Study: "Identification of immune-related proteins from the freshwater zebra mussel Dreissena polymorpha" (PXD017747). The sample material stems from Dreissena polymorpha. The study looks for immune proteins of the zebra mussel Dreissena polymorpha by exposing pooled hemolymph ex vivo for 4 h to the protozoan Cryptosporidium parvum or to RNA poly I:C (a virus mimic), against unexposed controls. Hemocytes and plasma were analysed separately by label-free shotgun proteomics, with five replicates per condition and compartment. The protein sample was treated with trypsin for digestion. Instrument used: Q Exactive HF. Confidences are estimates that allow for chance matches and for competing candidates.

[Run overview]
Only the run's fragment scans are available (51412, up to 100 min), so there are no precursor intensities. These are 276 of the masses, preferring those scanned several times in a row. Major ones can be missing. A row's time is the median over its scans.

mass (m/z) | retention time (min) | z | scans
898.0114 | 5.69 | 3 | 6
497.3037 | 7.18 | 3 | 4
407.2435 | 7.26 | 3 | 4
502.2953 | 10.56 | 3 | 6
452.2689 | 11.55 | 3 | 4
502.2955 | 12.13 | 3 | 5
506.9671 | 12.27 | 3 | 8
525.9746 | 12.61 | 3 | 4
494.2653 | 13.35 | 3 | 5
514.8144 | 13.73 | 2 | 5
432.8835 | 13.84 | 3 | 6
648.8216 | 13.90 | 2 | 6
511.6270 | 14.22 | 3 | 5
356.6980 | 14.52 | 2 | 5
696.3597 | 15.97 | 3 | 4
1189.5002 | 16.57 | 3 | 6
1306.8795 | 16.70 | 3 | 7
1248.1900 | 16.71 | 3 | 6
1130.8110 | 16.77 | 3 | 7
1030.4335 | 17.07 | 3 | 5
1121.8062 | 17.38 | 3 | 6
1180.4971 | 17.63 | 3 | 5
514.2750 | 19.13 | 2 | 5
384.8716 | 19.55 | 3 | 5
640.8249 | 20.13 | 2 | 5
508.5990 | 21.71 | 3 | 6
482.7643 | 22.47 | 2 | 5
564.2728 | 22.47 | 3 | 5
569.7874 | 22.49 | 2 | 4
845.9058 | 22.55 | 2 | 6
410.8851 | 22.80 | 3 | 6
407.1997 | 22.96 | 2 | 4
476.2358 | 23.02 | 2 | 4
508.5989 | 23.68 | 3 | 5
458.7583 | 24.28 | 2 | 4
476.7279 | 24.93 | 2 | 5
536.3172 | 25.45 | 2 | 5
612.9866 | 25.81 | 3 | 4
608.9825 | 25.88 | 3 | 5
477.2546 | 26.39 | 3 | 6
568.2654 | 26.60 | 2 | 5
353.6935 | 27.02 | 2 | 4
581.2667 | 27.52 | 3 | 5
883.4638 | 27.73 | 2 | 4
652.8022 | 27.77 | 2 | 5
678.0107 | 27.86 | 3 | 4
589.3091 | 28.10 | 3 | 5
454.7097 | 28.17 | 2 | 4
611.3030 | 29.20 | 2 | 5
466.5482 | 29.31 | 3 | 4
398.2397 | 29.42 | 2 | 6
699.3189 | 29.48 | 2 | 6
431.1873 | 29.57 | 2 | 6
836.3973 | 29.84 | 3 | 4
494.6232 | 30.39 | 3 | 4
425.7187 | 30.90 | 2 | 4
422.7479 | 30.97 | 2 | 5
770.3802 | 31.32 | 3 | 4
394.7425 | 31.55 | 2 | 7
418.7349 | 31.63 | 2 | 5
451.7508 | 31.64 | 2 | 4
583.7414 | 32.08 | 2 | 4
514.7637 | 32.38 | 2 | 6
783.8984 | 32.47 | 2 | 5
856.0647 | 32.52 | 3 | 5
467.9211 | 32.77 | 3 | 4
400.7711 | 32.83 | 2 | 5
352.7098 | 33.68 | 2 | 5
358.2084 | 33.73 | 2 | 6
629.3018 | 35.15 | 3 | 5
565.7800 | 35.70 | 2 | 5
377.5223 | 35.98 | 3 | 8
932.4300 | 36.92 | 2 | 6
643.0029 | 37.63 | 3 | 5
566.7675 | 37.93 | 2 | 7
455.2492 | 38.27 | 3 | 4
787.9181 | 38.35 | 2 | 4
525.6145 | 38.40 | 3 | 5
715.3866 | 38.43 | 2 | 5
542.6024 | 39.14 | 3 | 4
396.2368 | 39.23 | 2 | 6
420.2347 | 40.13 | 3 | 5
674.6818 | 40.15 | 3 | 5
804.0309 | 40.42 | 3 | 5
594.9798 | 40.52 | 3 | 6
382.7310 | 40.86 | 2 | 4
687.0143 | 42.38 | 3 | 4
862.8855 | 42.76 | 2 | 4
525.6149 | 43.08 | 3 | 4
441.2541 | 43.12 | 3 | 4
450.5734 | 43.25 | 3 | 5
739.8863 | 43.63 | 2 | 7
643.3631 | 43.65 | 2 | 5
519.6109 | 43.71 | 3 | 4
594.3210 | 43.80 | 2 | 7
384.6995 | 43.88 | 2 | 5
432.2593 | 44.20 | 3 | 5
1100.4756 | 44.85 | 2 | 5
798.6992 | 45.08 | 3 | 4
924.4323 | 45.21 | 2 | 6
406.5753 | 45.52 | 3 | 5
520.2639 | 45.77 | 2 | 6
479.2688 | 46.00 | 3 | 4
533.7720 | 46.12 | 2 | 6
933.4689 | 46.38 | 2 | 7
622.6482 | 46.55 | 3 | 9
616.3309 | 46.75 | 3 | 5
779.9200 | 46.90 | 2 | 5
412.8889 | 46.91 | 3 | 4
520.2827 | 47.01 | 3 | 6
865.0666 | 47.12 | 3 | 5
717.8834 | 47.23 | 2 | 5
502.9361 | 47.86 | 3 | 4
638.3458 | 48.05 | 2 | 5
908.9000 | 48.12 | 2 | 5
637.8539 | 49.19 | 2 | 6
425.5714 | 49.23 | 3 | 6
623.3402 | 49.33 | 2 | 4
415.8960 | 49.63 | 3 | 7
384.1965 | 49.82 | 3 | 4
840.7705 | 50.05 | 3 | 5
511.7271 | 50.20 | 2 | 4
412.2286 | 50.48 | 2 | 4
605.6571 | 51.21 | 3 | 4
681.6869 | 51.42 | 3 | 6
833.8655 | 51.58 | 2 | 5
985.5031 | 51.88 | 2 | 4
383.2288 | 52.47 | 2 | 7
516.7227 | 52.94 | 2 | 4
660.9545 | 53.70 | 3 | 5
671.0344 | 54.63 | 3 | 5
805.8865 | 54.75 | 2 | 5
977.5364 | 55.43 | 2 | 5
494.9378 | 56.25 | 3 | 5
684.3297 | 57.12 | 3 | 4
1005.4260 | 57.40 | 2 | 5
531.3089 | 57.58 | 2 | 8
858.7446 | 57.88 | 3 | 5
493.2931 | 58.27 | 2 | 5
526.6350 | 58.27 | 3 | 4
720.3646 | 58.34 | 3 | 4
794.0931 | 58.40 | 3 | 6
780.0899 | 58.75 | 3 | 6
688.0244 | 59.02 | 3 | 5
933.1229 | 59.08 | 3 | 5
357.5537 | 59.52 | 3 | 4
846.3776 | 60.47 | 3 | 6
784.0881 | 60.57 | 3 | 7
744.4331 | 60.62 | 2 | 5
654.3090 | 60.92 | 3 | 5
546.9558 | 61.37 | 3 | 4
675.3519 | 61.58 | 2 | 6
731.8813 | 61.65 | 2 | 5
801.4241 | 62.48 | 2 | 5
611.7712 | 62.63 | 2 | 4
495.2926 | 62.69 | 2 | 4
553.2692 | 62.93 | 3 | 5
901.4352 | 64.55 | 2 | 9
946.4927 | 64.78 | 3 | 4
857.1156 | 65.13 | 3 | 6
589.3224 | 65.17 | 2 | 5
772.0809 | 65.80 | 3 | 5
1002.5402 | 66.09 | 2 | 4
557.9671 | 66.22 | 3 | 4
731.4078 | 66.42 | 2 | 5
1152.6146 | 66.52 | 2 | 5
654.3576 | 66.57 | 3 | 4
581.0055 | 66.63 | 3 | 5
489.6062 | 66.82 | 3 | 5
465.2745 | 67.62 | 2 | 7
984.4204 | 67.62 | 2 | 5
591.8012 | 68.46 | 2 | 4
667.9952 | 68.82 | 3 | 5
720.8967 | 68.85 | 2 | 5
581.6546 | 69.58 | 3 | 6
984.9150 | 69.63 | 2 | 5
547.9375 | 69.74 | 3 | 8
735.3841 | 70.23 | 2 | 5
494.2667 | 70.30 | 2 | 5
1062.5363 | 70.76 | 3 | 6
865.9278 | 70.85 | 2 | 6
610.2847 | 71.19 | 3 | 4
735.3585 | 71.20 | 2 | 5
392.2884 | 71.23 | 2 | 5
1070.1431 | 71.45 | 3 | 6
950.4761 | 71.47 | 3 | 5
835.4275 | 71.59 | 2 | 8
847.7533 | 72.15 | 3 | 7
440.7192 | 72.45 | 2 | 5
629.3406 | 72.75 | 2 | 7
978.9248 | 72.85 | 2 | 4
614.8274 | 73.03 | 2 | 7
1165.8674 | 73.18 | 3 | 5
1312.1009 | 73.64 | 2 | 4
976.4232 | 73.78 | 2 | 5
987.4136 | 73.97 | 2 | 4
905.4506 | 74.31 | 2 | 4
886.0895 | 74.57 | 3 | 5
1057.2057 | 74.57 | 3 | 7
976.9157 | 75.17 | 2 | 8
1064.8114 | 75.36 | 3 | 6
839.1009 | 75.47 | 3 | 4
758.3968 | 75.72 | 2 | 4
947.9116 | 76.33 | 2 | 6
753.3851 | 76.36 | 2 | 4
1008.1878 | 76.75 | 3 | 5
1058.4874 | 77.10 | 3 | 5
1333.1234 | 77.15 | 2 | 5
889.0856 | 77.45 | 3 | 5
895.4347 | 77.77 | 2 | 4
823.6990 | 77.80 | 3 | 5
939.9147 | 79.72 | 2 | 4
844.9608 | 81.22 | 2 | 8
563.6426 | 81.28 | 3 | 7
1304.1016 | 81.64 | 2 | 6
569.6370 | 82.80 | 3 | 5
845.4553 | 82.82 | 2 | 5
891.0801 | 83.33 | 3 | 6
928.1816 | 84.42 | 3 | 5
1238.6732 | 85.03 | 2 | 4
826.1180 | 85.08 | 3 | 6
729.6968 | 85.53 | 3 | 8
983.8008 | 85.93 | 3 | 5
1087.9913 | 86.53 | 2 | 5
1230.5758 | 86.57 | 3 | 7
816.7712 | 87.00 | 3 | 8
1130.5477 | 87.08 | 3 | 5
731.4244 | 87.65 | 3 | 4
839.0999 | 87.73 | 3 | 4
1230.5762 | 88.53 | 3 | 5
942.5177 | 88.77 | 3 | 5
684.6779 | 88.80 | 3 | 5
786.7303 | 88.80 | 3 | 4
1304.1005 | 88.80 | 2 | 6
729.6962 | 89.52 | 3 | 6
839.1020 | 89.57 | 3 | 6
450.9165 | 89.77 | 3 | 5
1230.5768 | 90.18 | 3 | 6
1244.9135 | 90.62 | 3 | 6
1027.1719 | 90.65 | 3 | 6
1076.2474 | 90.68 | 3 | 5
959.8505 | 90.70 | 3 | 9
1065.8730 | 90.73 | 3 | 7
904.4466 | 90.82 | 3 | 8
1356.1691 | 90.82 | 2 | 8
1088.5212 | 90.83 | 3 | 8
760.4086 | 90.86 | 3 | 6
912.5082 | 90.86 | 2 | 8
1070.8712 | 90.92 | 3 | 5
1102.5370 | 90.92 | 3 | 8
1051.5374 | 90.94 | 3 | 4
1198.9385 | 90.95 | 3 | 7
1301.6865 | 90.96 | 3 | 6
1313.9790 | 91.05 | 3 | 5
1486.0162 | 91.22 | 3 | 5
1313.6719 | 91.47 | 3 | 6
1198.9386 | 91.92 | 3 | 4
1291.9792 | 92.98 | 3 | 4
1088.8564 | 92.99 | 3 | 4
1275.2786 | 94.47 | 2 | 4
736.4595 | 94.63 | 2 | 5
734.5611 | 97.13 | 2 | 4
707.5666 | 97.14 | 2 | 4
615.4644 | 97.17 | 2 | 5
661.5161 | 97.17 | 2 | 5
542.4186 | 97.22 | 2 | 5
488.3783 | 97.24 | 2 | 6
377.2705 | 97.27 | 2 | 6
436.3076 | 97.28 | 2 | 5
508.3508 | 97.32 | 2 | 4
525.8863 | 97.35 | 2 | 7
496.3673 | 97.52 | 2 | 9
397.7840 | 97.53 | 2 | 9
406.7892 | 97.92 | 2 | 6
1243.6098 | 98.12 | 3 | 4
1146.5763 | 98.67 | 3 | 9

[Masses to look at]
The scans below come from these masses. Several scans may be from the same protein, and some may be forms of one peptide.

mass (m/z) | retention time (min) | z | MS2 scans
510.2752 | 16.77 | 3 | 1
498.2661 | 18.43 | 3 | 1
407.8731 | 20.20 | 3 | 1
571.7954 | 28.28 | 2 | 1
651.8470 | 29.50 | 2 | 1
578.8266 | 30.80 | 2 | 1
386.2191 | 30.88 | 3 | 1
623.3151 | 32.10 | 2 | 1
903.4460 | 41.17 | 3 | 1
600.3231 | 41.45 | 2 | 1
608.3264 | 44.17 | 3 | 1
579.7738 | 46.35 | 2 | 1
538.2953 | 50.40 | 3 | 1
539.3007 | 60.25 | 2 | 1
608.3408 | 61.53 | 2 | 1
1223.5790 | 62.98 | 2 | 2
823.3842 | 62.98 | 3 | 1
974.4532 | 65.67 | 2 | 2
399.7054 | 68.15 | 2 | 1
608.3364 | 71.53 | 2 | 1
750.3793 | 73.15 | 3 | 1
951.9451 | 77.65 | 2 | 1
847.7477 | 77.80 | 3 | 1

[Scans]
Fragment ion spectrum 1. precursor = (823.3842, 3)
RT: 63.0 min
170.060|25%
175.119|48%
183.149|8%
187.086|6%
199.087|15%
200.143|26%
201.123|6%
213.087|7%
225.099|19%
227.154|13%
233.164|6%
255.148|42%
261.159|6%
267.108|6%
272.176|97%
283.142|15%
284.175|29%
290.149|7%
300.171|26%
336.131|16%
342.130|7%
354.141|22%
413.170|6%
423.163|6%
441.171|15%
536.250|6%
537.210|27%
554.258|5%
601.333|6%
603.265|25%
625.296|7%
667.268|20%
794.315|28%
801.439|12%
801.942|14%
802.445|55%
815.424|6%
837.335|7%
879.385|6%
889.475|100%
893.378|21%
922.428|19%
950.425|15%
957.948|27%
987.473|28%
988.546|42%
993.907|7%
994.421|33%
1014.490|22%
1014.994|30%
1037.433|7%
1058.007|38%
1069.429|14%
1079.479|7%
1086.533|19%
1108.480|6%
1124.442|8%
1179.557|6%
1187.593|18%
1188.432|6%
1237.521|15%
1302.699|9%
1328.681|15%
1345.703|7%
Marked peaks: no ion series assigned
Call: unknown

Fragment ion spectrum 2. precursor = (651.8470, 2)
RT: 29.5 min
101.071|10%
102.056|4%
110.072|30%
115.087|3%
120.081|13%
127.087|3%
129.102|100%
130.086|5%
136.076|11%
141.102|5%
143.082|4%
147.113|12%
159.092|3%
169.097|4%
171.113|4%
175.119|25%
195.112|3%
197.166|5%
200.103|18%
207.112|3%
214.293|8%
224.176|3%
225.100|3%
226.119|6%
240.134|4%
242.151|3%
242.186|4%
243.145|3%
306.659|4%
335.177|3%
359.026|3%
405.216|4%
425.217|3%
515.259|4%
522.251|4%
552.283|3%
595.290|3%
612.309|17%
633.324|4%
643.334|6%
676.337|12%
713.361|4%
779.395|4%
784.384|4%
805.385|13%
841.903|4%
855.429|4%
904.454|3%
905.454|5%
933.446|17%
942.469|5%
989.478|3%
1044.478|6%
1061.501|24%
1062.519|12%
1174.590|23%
Marked peaks: 175.119 y1, 676.337 y5, 805.385 y6, 933.446 y7, 1061.501 y8, 1174.590 y9, 242.186 b2, 1044.478 y8-17, 522.251 y8-18^2+, 224.176 b2-18, 643.334 prec-17^2+, 101.071 immonium Q, 102.056 immonium E
Call: KLQQELQMER
Estimated probability: 0.99

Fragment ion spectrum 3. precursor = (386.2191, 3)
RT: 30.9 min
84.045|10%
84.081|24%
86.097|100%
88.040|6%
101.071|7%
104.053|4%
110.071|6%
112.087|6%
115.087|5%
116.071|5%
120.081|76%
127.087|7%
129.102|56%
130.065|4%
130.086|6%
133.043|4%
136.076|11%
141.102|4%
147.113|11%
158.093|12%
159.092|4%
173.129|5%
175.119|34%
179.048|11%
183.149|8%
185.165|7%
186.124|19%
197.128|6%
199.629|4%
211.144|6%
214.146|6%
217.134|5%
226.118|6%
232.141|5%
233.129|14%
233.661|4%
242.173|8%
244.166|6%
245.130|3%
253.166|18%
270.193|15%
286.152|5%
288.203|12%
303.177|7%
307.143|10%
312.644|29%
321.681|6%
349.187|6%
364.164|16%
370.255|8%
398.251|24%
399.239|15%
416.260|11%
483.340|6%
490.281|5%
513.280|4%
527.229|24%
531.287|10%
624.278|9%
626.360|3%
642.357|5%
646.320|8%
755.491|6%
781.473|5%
Marked peaks: 175.119 y1, 288.203 y2, 416.260 y3, 531.287 y4, 646.320 y5, 270.193 b2, 398.251 b3, 199.629 b3^2+, 626.360 b5, 158.093 y1-17, 399.239 y3-17, 513.280 y4-18, 253.166 b2-17, 127.087 b2-17^2+, 370.255 a3, 84.045 immonium Q-17, 86.097 immonium L/I, 88.040 immonium D, 101.071 immonium Q, 112.087 immonium R-17
Call: LRQLDDQLR
Estimated probability: 0.99

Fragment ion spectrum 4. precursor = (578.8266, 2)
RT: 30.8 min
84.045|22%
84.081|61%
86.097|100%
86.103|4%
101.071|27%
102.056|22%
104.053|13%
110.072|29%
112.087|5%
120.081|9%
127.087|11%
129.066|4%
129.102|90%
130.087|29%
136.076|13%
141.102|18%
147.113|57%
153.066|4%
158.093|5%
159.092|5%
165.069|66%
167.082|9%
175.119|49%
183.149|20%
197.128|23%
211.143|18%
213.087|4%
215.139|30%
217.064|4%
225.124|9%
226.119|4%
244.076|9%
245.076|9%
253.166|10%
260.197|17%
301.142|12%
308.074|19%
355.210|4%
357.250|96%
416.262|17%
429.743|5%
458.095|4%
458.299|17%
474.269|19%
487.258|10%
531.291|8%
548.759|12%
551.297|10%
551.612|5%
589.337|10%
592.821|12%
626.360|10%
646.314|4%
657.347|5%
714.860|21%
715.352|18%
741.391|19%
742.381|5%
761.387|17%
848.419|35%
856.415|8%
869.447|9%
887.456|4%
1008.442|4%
The same neutral mass as scan 3, in a different charge state and at about the same time. Recurring here: scan 3's b5, y1, y3, y4 and y5.
Marked peaks: 175.119 y1, 416.262 y3, 531.291 y4, 646.314 y5, 887.456 y7, 626.360 b5, 741.391 b6, 869.447 b7, 158.093 y1-17, 742.381 y6-17, 253.166 b2-17, 84.045 immonium Q-17, 86.097 immonium L/I, 101.071 immonium Q, 112.087 immonium R-17
Call: LRQLDDQLR
Estimated probability: 0.99

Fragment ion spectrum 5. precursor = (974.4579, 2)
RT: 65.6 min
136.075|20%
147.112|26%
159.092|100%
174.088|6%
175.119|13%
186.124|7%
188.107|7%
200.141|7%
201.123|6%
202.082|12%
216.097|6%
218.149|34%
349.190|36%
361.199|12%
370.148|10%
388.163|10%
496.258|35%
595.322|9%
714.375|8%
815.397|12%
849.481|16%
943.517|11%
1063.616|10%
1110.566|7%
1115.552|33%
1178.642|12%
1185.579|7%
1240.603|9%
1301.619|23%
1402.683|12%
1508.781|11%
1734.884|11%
Marked peaks: 147.112 y1, 218.149 y2, 349.190 y3, 496.258 y4, 595.322 y5, 943.517 y8, 1115.552 y10, 1301.619 y11, 1402.683 y12, 202.082 b2, 388.163 b3, 200.141 y2-18, 201.123 y2-17, 370.148 b3-18, 174.088 a2, 186.124 internal-KG, 136.075 immonium Y, 159.092 immonium W
Call: NSWGTTWGDKGYVFMAK
Estimated probability: 0.99

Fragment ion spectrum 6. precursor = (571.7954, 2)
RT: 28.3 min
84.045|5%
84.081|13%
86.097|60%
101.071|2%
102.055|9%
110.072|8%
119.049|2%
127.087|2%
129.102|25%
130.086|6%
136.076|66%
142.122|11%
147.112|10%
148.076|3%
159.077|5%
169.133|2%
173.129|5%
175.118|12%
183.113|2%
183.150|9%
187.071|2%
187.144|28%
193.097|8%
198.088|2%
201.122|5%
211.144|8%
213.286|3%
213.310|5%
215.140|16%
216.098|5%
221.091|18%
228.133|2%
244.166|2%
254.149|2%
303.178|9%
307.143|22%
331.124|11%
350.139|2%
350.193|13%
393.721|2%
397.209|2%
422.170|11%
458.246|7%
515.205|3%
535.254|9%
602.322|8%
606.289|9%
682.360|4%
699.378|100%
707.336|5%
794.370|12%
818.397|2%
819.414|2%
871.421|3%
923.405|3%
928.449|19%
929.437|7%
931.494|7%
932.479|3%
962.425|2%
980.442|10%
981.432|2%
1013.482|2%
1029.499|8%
Marked peaks: 175.118 y1, 303.178 y2, 602.322 y5, 699.378 y6, 350.193 y6^2+, 871.421 y8, 928.449 y9, 1029.499 y10, 215.140 b2, 682.360 y6-17, 254.149 b3-18, 187.144 a2, 244.166 a3, 159.077 internal-TG, 198.088 internal-TGG-18, 216.098 internal-TGG, 331.124 internal-TGGD, 397.209 internal-PGLE, 84.045 immonium E-18, 86.097 immonium L/I, 101.071 immonium Q, 102.055 immonium E
Call: ITGGDPGLEQR
Estimated probability: 0.99
Likely co-fragmented peptide: YGESTALDC(cam)K (2+), giving 147.112 y1, 221.091 b2, 307.143 y2, 422.170 y3, 535.254 y4, 606.289 y5, 707.336 y6, 794.370 y7, 980.442 y9

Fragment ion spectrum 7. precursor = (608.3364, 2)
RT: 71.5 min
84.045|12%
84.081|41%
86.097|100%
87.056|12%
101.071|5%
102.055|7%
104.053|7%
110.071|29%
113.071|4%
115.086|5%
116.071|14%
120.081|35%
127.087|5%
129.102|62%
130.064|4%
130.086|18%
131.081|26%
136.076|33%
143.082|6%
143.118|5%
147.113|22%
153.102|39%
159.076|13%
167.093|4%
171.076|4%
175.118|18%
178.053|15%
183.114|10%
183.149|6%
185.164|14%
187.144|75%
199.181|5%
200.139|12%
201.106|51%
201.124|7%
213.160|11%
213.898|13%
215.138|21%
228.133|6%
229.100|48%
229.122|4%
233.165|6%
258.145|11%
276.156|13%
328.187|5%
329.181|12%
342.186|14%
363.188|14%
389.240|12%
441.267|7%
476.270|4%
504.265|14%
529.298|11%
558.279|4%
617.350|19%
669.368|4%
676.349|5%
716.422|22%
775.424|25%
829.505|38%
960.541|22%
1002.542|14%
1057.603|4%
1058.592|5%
Marked peaks: 147.113 y1, 276.156 y2, 389.240 y3, 504.265 y4, 617.350 y5, 716.422 y6, 829.505 y7, 960.541 y8, 1057.603 y9, 529.298 y9^2+, 159.076 b2, 129.102 y1-18, 130.086 y1-17, 258.145 y2-18, 131.081 a2, 228.133 a3, 328.187 internal-VLD, 342.186 internal-PML, 669.368 internal-PMLVLD, 84.045 immonium E-18, 84.081 immonium K-17, 86.097 immonium L/I, 102.055 immonium E, 104.053 immonium M
Call: SAPMLVLDIEK
Estimated probability: 0.99

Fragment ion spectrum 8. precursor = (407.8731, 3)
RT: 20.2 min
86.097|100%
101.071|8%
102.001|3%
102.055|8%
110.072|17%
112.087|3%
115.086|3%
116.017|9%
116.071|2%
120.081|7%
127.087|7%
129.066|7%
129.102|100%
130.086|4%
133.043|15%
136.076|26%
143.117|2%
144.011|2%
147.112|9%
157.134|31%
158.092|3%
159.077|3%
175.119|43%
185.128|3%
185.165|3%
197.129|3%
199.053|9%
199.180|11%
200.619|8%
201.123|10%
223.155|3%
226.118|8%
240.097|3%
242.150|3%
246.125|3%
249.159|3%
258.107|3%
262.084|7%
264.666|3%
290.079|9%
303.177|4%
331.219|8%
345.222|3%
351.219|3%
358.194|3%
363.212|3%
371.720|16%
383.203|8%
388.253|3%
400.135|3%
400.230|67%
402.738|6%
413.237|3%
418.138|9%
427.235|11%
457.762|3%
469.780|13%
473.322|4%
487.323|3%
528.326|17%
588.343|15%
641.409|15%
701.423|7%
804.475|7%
Marked peaks: 175.119 y1, 303.177 y2, 400.230 y3, 200.619 y3^2+, 528.326 y4, 264.666 y4^2+, 641.409 y5, 804.475 y6, 402.738 y6^2+, 290.079 b2, 418.138 b3, 158.092 y1-17, 383.203 y3-17, 133.043 a1, 262.084 a2, 226.118 internal-PQ, 240.097 internal-EQ-18, 258.107 internal-EQ, 86.097 immonium L/I, 101.071 immonium Q, 102.055 immonium E, 112.087 immonium R-17, 136.076 immonium Y
Call: C(cam)EQYLKPQR
Estimated probability: 0.99

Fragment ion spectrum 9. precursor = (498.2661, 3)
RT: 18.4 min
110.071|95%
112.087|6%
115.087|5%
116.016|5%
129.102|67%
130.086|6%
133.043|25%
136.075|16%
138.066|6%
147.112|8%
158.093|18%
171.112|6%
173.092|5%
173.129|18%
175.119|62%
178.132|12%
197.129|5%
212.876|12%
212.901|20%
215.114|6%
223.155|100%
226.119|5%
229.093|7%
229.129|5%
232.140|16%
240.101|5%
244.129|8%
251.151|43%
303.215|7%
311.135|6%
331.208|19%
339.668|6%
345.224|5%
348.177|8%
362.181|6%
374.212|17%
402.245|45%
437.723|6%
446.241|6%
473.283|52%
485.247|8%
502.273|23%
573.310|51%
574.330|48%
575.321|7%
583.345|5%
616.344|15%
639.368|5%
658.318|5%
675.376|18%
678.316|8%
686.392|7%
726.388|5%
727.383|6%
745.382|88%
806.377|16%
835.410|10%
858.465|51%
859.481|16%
Marked peaks: 175.119 y1, 374.212 y3, 502.273 y4, 573.310 y5, 686.392 y6, 678.316 b5, 339.668 b5^2+, 806.377 b6, 158.093 y1-17, 229.129 y2-17, 485.247 y4-17, 112.087 immonium R-17, 136.075 immonium Y
Call: KRYDDQLAQQAR as its M+1 isotope
Estimated probability: 0.90

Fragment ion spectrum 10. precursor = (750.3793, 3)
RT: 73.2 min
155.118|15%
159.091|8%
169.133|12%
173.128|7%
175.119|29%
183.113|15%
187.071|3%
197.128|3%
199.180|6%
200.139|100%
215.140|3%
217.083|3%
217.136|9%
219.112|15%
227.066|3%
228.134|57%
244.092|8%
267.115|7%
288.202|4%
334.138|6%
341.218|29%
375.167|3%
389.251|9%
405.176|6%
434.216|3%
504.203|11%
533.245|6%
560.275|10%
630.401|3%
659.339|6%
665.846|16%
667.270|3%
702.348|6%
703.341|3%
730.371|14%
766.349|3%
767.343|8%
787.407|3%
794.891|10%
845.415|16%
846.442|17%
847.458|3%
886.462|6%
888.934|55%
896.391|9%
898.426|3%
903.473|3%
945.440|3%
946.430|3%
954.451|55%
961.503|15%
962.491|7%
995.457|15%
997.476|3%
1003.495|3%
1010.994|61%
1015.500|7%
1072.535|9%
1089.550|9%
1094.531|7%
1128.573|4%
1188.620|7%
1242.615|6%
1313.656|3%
Marked peaks: 175.119 y1, 434.216 y3, 665.846 y11^2+, 730.371 y12^2+, 794.891 y13^2+, 845.415 y14^2+, 888.934 y15^2+, 954.451 y16^2+, 1010.994 y17^2+, 228.134 b2, 341.218 b3, 886.462 y7-17, 1015.500 y8-17, 1128.573 y9-17, 1242.615 y10-17, 1313.656 y11-17, 945.440 y16-18^2+, 200.139 a2
Call: NILMSTEEANLEAIREMQR as its M+1 isotope
Estimated probability: 0.99

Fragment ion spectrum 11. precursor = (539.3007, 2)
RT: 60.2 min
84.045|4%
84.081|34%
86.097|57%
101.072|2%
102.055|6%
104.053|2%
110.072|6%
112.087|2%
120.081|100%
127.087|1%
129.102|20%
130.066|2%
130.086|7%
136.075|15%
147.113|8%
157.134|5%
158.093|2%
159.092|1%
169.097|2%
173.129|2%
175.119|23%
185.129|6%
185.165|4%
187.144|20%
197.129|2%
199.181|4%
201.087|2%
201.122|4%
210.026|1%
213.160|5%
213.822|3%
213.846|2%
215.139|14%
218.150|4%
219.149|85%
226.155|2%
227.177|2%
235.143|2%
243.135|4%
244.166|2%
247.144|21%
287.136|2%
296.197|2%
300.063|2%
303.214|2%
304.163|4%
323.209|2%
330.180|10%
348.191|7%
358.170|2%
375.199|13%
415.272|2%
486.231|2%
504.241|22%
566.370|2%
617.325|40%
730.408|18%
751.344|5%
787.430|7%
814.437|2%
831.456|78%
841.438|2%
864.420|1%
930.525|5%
Marked peaks: 175.119 y1, 304.163 y2, 375.199 y3, 504.241 y4, 617.325 y5, 730.408 y6, 831.456 y7, 930.525 y8, 247.144 b2, 348.191 b3, 158.093 y1-17, 287.136 y2-17, 358.170 y3-17, 486.231 y4-18, 814.437 y7-17, 330.180 b3-18, 219.149 a2, 173.129 internal-VT-28, 187.144 internal-TL-28, 197.129 internal-TL-18, 199.181 internal-LL-28, 201.087 internal-EA, 201.122 internal-VT, 215.139 internal-TL, 227.177 internal-LL, 243.135 internal-LE, 84.045 immonium E-18, 86.097 immonium L/I, 102.055 immonium E, 112.087 immonium R-17, 120.081 immonium F
Call: FVTLLEAER
Estimated probability: 0.99

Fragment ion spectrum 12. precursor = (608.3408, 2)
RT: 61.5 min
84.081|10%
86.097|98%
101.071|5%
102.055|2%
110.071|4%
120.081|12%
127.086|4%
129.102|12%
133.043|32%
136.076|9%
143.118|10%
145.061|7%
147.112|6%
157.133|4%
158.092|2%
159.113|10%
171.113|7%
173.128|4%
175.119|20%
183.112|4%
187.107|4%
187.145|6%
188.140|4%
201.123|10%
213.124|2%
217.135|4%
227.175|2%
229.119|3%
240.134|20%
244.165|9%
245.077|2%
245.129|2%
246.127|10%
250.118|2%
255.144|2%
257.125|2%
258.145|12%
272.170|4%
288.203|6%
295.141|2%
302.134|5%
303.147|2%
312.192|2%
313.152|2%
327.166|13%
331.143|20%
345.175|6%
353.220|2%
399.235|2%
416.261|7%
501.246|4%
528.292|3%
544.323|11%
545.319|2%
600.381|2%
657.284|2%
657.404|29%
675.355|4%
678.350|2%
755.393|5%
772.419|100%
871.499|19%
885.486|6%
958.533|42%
Marked peaks: 175.119 y1, 288.203 y2, 416.261 y3, 544.323 y4, 657.404 y5, 871.499 y7, 958.533 y8, 145.061 b2, 258.145 b3, 345.175 b4, 158.092 y1-17, 399.235 y3-17, 240.134 b3-18, 327.166 b4-18, 143.118 internal-GL-28, 159.113 internal-SV-28, 171.113 internal-GL, 173.128 internal-LS-28, 183.112 internal-LS-18, 187.107 internal-SV, 201.123 internal-LS, 229.119 internal-DL, 257.125 internal-QQ, 302.134 internal-SVD, 86.097 immonium L/I, 101.071 immonium Q
Call: SGLSVDLQQLR
Estimated probability: 0.99

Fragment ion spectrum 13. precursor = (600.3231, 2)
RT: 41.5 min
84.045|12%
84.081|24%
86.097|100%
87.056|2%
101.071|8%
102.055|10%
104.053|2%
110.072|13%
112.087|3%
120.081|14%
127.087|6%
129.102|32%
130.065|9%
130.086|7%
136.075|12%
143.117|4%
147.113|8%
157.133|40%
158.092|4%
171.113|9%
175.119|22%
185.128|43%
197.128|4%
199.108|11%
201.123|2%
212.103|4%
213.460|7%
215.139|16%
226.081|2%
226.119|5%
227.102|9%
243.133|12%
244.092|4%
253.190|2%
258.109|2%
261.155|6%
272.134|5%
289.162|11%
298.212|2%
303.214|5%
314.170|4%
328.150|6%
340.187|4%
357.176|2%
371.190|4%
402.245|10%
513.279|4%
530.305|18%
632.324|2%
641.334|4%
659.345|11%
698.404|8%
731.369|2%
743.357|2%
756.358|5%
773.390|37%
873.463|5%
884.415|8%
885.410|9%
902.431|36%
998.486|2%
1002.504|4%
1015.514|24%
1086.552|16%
Marked peaks: 175.119 y1, 289.162 y2, 402.245 y3, 530.305 y4, 659.345 y5, 773.390 y6, 902.431 y7, 1015.514 y8, 1086.552 y9, 185.128 b2, 298.212 b3, 158.092 y1-17, 272.134 y2-17, 513.279 y4-17, 641.334 y5-18, 756.358 y6-17, 884.415 y7-18, 885.410 y7-17, 998.486 y8-17, 157.133 a2, 215.139 internal-LE-28, 226.081 internal-EN-18, 243.133 internal-LE, 244.092 internal-EN, 258.109 internal-EQ, 314.170 internal-ALE, 357.176 internal-LEN, 371.190 internal-EQL, 84.045 immonium E-18, 86.097 immonium L/I, 87.056 immonium N, 101.071 immonium Q, 102.055 immonium E, 112.087 immonium R-17
Call: LALENEQLNR
Estimated probability: 0.99

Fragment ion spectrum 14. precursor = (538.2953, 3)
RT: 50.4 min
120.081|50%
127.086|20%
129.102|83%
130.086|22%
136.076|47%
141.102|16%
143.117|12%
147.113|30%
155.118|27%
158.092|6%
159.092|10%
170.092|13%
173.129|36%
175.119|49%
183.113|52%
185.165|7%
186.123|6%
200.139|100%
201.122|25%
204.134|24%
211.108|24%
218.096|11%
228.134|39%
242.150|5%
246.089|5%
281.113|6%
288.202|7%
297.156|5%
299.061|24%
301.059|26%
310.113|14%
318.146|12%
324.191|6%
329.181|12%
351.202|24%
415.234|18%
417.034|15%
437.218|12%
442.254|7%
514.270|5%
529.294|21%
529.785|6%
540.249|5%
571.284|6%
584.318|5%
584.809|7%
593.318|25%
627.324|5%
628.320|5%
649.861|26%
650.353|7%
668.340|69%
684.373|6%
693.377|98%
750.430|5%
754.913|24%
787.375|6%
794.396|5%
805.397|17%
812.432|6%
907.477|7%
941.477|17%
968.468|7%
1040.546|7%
Marked peaks: 175.119 y1, 351.202 y5^2+, 415.234 y6^2+, 529.294 y8^2+, 593.318 y9^2+, 649.861 y10^2+, 693.377 y11^2+, 228.134 b2, 158.092 y1-17, 442.254 y3-17, 684.373 y5-17, 812.432 y6-17, 941.477 y7-17, 1040.546 y8-17, 584.318 y9-18^2+, 584.809 y9-17^2+, 211.108 b2-17, 297.156 b3-18, 200.139 a2, 329.181 internal-SLQ
Call: NLSLQVEQEIQRR
Estimated probability: 0.99

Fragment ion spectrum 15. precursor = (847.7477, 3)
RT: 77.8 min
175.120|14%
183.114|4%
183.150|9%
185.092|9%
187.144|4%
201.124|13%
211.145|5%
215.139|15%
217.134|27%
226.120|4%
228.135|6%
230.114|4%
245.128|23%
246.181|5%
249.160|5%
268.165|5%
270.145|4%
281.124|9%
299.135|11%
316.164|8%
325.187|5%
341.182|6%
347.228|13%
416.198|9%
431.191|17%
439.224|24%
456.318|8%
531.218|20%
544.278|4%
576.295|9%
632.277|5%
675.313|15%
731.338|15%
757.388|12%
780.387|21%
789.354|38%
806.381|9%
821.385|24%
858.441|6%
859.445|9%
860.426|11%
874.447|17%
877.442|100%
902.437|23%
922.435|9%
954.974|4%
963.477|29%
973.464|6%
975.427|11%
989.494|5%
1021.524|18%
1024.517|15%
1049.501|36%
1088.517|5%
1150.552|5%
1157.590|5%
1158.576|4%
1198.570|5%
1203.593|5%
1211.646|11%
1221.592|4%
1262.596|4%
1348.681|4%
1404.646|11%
Marked peaks: 246.181 y2, 347.228 y3, 576.295 y5, 780.387 y7, 877.442 y8, 439.224 y8^2+, 1024.517 y9, 963.477 y16^2+, 230.114 b3, 1404.646 b13, 860.426 y8-17, 954.974 y16-17^2+, 299.135 b4-18, 531.218 internal-PGFND, 675.313 internal-PREYE, 789.354 internal-PREYEN
Call: AASSLADPREYENLFPGFNDTVK
Estimated probability: 0.90

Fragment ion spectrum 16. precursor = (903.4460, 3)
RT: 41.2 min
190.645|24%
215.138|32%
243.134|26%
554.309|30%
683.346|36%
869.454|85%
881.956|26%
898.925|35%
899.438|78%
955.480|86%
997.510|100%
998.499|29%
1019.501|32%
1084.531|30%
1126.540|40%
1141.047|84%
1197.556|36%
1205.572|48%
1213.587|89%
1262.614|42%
Marked peaks: no ion series assigned
Call: unidentified

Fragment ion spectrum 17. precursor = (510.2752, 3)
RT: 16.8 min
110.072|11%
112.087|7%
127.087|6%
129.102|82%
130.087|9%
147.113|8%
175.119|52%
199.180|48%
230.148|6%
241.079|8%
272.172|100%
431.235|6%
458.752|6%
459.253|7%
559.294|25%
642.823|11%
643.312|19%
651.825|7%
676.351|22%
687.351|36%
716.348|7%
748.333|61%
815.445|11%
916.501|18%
Marked peaks: 175.119 y1, 431.235 y3, 559.294 y4, 687.351 y5, 815.445 y6, 916.501 y7, 458.752 y7^2+, 651.825 y10^2+, 642.823 y10-18^2+, 643.312 y10-17^2+, 199.180 a2, 230.148 internal-TK, 112.087 immonium R-17, 459.253 y7^2+ isotope
Call: LLQEETKQQQQR
Estimated probability: 0.99

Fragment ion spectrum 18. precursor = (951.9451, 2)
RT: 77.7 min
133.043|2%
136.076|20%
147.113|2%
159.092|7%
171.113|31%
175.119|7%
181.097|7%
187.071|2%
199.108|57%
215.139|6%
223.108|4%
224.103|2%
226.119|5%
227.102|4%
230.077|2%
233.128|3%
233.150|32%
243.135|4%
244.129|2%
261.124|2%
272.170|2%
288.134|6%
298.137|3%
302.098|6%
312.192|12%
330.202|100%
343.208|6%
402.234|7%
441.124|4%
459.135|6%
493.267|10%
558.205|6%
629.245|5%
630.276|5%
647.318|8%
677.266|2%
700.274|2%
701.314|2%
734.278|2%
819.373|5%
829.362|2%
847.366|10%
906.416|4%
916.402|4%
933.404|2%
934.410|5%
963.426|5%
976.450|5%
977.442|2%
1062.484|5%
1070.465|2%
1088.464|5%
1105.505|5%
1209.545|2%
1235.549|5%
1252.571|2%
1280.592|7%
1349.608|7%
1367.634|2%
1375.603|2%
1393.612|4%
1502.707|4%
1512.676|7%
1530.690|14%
Marked peaks: 233.150 y2, 330.202 y3, 493.267 y4, 244.129 b2, 677.266 b6, 734.278 b7, 847.366 b8, 934.410 b9, 1105.505 b10, 1252.571 b11, 215.139 y2-18, 312.192 y3-18, 226.119 b2-18, 227.102 b2-17, 829.362 b8-18, 1088.464 b10-17, 1235.549 b11-17, 1393.612 b13-17, 819.373 a8, 171.113 internal-GL, 181.097 internal-PT-18, 199.108 internal-PT, 233.128 internal-YP-28, 261.124 internal-YP, 133.043 immonium C(cam), 136.076 immonium Y
Call: DKGDTC(cam)GLSK(carb)FASYPTL
Estimated probability: 0.90

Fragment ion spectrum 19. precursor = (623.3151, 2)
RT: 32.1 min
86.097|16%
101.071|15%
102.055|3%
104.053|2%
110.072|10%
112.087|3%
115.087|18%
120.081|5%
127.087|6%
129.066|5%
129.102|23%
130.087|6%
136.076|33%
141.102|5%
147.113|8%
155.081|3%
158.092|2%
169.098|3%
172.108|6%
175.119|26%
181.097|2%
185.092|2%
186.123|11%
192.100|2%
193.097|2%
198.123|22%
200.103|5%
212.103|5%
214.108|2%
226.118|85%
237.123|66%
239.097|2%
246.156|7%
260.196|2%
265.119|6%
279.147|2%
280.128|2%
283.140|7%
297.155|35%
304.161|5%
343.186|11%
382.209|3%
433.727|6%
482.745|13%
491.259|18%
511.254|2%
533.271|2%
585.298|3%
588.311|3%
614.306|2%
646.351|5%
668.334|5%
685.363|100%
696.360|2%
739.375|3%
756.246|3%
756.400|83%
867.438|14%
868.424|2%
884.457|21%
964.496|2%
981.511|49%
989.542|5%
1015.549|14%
Marked peaks: 175.119 y1, 304.161 y2, 588.311 y5, 685.363 y6, 343.186 y6^2+, 756.400 y7, 884.457 y8, 981.511 y9, 491.259 y9^2+, 265.119 b2, 158.092 y1-17, 668.334 y6-17, 739.375 y7-17, 867.438 y8-17, 433.727 y8-18^2+, 482.745 y9-17^2+, 237.123 a2, 614.306 prec-18^2+, 141.102 internal-AP-28, 169.098 internal-AP, 172.108 internal-QA-28, 198.123 internal-PQ-28, 200.103 internal-QA, 226.118 internal-PQ, 283.140 internal-PAN, 297.155 internal-PQA, 382.209 internal-PANV, 511.254 internal-PANVE, 101.071 immonium Q, 102.055 immonium E, 112.087 immonium R-17, 136.076 immonium Y
Call: TYPQAPANVER
Estimated probability: 0.99

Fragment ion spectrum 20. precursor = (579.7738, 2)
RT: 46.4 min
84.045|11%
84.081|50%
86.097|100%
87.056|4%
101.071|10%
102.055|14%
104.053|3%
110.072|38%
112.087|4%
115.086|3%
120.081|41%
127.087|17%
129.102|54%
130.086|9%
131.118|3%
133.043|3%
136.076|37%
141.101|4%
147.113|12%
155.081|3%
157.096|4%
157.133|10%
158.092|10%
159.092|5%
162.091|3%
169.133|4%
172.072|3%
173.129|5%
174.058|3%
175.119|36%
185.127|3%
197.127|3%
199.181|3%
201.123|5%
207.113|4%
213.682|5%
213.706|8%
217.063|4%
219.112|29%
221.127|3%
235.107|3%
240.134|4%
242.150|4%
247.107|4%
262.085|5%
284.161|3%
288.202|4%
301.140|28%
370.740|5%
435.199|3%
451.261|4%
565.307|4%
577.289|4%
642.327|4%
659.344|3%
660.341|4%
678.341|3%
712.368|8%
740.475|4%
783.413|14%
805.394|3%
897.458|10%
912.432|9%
Marked peaks: 175.119 y1, 288.202 y2, 451.261 y3, 565.307 y4, 712.368 y5, 783.413 y6, 897.458 y7, 262.085 b2, 158.092 y1-17, 86.097 immonium L/I, 87.056 immonium N, 104.053 immonium M, 112.087 immonium R-17, 120.081 immonium F, 136.076 immonium Y
Call: M(ox)NNAFNYIR
Estimated probability: 0.99

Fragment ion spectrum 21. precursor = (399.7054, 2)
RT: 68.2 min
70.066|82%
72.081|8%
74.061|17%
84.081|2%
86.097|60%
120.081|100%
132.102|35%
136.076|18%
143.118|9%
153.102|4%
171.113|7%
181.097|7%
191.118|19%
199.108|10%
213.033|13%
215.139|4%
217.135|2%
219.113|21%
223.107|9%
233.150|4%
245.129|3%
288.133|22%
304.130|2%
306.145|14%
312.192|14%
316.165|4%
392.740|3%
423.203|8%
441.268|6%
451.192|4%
Marked peaks: 132.102 y1, 233.150 y2, 219.113 b2, 306.145 b3, 215.139 y2-18, 312.192 y3-18, 288.133 b3-18, 451.192 b4-18, 191.118 a2, 171.113 internal-PT-28, 181.097 internal-PT-18, 199.108 internal-PT, 70.066 immonium P, 74.061 immonium T, 86.097 immonium L/I, 120.081 immonium F, 136.076 immonium Y
Call: FASYPTL
Estimated probability: 0.85
Next best: other (0.15)

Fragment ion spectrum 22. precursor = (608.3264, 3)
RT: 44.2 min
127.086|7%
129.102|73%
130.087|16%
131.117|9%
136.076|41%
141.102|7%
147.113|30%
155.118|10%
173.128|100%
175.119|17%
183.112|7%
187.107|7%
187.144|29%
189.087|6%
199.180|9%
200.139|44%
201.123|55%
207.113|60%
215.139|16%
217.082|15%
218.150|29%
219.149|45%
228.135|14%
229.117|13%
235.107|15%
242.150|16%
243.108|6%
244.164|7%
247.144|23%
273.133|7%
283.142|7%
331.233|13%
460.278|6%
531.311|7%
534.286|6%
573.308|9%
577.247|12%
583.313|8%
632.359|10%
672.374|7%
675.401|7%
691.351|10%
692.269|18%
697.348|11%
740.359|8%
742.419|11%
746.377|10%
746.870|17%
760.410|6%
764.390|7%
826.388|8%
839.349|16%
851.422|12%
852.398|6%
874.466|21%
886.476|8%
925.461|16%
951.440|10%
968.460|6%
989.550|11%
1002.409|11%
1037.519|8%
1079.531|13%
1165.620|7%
Marked peaks: 147.113 y1, 218.150 y2, 331.233 y3, 460.278 y4, 531.311 y5, 632.359 y6, 760.410 y7, 874.466 y8, 1165.620 y10, 583.313 y10^2+, 691.351 y12^2+, 201.123 b2, 746.870 b13^2+, 129.102 y1-18, 130.087 y1-17, 200.139 y2-18, 746.377 y13-18^2+, 183.112 b2-18, 173.128 a2, 136.076 immonium Y
Call: SLIQTDYKNQTAELAK
Estimated probability: 0.90

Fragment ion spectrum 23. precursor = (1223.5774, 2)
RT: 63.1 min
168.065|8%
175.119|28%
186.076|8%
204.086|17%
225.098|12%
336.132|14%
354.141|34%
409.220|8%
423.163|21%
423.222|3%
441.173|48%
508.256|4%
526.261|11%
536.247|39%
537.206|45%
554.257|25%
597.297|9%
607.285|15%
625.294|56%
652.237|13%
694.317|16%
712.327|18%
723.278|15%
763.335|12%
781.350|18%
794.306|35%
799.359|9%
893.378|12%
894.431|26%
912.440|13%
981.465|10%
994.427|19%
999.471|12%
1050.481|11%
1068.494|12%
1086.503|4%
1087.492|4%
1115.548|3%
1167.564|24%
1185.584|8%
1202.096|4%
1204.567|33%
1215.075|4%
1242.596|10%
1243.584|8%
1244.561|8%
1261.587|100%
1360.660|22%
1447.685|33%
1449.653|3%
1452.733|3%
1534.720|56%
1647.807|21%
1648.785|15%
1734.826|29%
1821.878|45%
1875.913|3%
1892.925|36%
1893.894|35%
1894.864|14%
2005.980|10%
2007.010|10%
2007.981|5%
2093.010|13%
Marked peaks: 175.119 y1, 537.206 y4, 652.237 y5, 723.278 y6, 794.306 y7, 893.378 y8, 994.427 y9, 1204.567 y11, 1261.587 y12, 1360.660 y13, 1447.685 y14, 1534.720 y15, 1647.807 y16, 1734.826 y17, 1821.878 y18, 1892.925 y19, 2005.980 y20, 2093.010 y21, 1115.548 y22^2+, 354.141 b3, 441.173 b4, 554.257 b5, 625.294 b6, 712.327 b7, 799.359 b8, 912.440 b9, 999.471 b10, 1086.503 b11, 1185.584 b12, 1242.596 b13, 1452.733 b15, 1243.584 y12-18, 1244.561 y12-17, 336.132 b3-18, 423.163 b4-18, 536.247 b5-18, 607.285 b6-18, 694.317 b7-18, 781.350 b8-18, 894.431 b9-18, 981.465 b10-18, 1068.494 b11-18, 1167.564 b12-18, 526.261 a5, 597.297 a6, 1215.075 prec-17^2+, 225.098 internal-HS, 409.220 internal-HSLA
Call: SEHSLASSLSSVGPITVAADC(cam)SDR
Estimated probability: 0.99

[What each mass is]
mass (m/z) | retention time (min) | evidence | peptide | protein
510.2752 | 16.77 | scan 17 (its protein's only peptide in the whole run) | LLQEETKQQQQR | AAA+ ATPase domain-containing protein (A0A9D4JYB0) (rests on one peptide)
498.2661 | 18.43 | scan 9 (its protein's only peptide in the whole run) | KRYDDQLAQQAR as its M+1 isotope | AAA+ ATPase domain-containing protein (A0A9D4JYB0) (rests on one peptide)
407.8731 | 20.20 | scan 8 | C(cam)EQYLKPQR | Coatomer WD associated region domain-containing protein (A0A9D4END0)
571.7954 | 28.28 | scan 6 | ITGGDPGLEQR | non-specific serine/threonine protein kinase (A0A9D3YCQ6)
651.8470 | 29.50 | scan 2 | KLQQELQMER | non-specific serine/threonine protein kinase (A0A9D3YCQ6)
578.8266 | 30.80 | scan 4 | LRQLDDQLR | non-specific serine/threonine protein kinase (A0A9D3YCQ6)
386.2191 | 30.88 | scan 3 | LRQLDDQLR | non-specific serine/threonine protein kinase (A0A9D3YCQ6)
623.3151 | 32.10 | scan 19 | TYPQAPANVER | Coatomer WD associated region domain-containing protein (A0A9D4END0)
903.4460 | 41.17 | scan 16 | unassigned | -
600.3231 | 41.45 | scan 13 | LALENEQLNR | non-specific serine/threonine protein kinase (A0A9D3YCQ6)
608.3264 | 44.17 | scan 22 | SLIQTDYKNQTAELAK | non-specific serine/threonine protein kinase (A0A9D3YCQ6)
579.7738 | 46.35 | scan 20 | M(ox)NNAFNYIR | Peptidase C1A papain C-terminal domain-containing protein (A0A9D4FH91)
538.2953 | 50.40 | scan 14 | NLSLQVEQEIQRR | non-specific serine/threonine protein kinase (A0A9D3YCQ6)
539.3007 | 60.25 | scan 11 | FVTLLEAER | non-specific serine/threonine protein kinase (A0A9D3YCQ6)
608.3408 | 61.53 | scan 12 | SGLSVDLQQLR | non-specific serine/threonine protein kinase (A0A9D3YCQ6)
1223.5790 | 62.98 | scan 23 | SEHSLASSLSSVGPITVAADC(cam)SDR | Peptidase C1A papain C-terminal domain-containing protein (A0A9D4FH91)
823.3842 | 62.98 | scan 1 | unassigned | -
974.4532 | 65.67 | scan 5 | NSWGTTWGDKGYVFMAK | Peptidase C1A papain C-terminal domain-containing protein (A0A9D4FH91)
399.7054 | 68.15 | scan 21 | FASYPTL | Peptidase C1A papain C-terminal domain-containing protein (A0A9D4FH91)
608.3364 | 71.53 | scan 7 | SAPMLVLDIEK | non-specific serine/threonine protein kinase (A0A9D3YCQ6)
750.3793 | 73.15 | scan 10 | NILMSTEEANLEAIREMQR as its M+1 isotope | non-specific serine/threonine protein kinase (A0A9D3YCQ6)
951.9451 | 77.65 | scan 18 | DKGDTC(cam)GLSK(carb)FASYPTL | Peptidase C1A papain C-terminal domain-containing protein (A0A9D4FH91)
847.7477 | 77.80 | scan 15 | AASSLADPREYENLFPGFNDTVK | Coatomer WD associated region domain-containing protein (A0A9D4END0)

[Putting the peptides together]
- Scans 2, 3, 4, 6, 7, 10, 11, 12, 13, 14 and 22: 10 peptides of non-specific serine/threonine protein kinase (DPMN_085435, A0A9D3YCQ6). These scans cover residues 361-380, 545-554, 613-621, 637-655, 679-689, 708-736, 986-995 and 1119-1129 of its 1321 residues.
- Scans 5, 18, 20, 21 and 23: 5 peptides of Peptidase C1A papain C-terminal domain-containing protein (DPMN_152317, A0A9D4FH91). These scans cover residues 1-9, 49-72 and 113-146 of its 146 residues.
- Scans 8, 15 and 19: 3 peptides of Coatomer WD associated region domain-containing protein (DPMN_161814, A0A9D4END0). These scans cover residues 453-484 and 492-502 of its 737 residues.
- Scans 9 and 17: 2 peptides of AAA+ ATPase domain-containing protein (DPMN_129490, A0A9D4JYB0). These scans cover residues 113-124 and 134-145 of its 602 residues.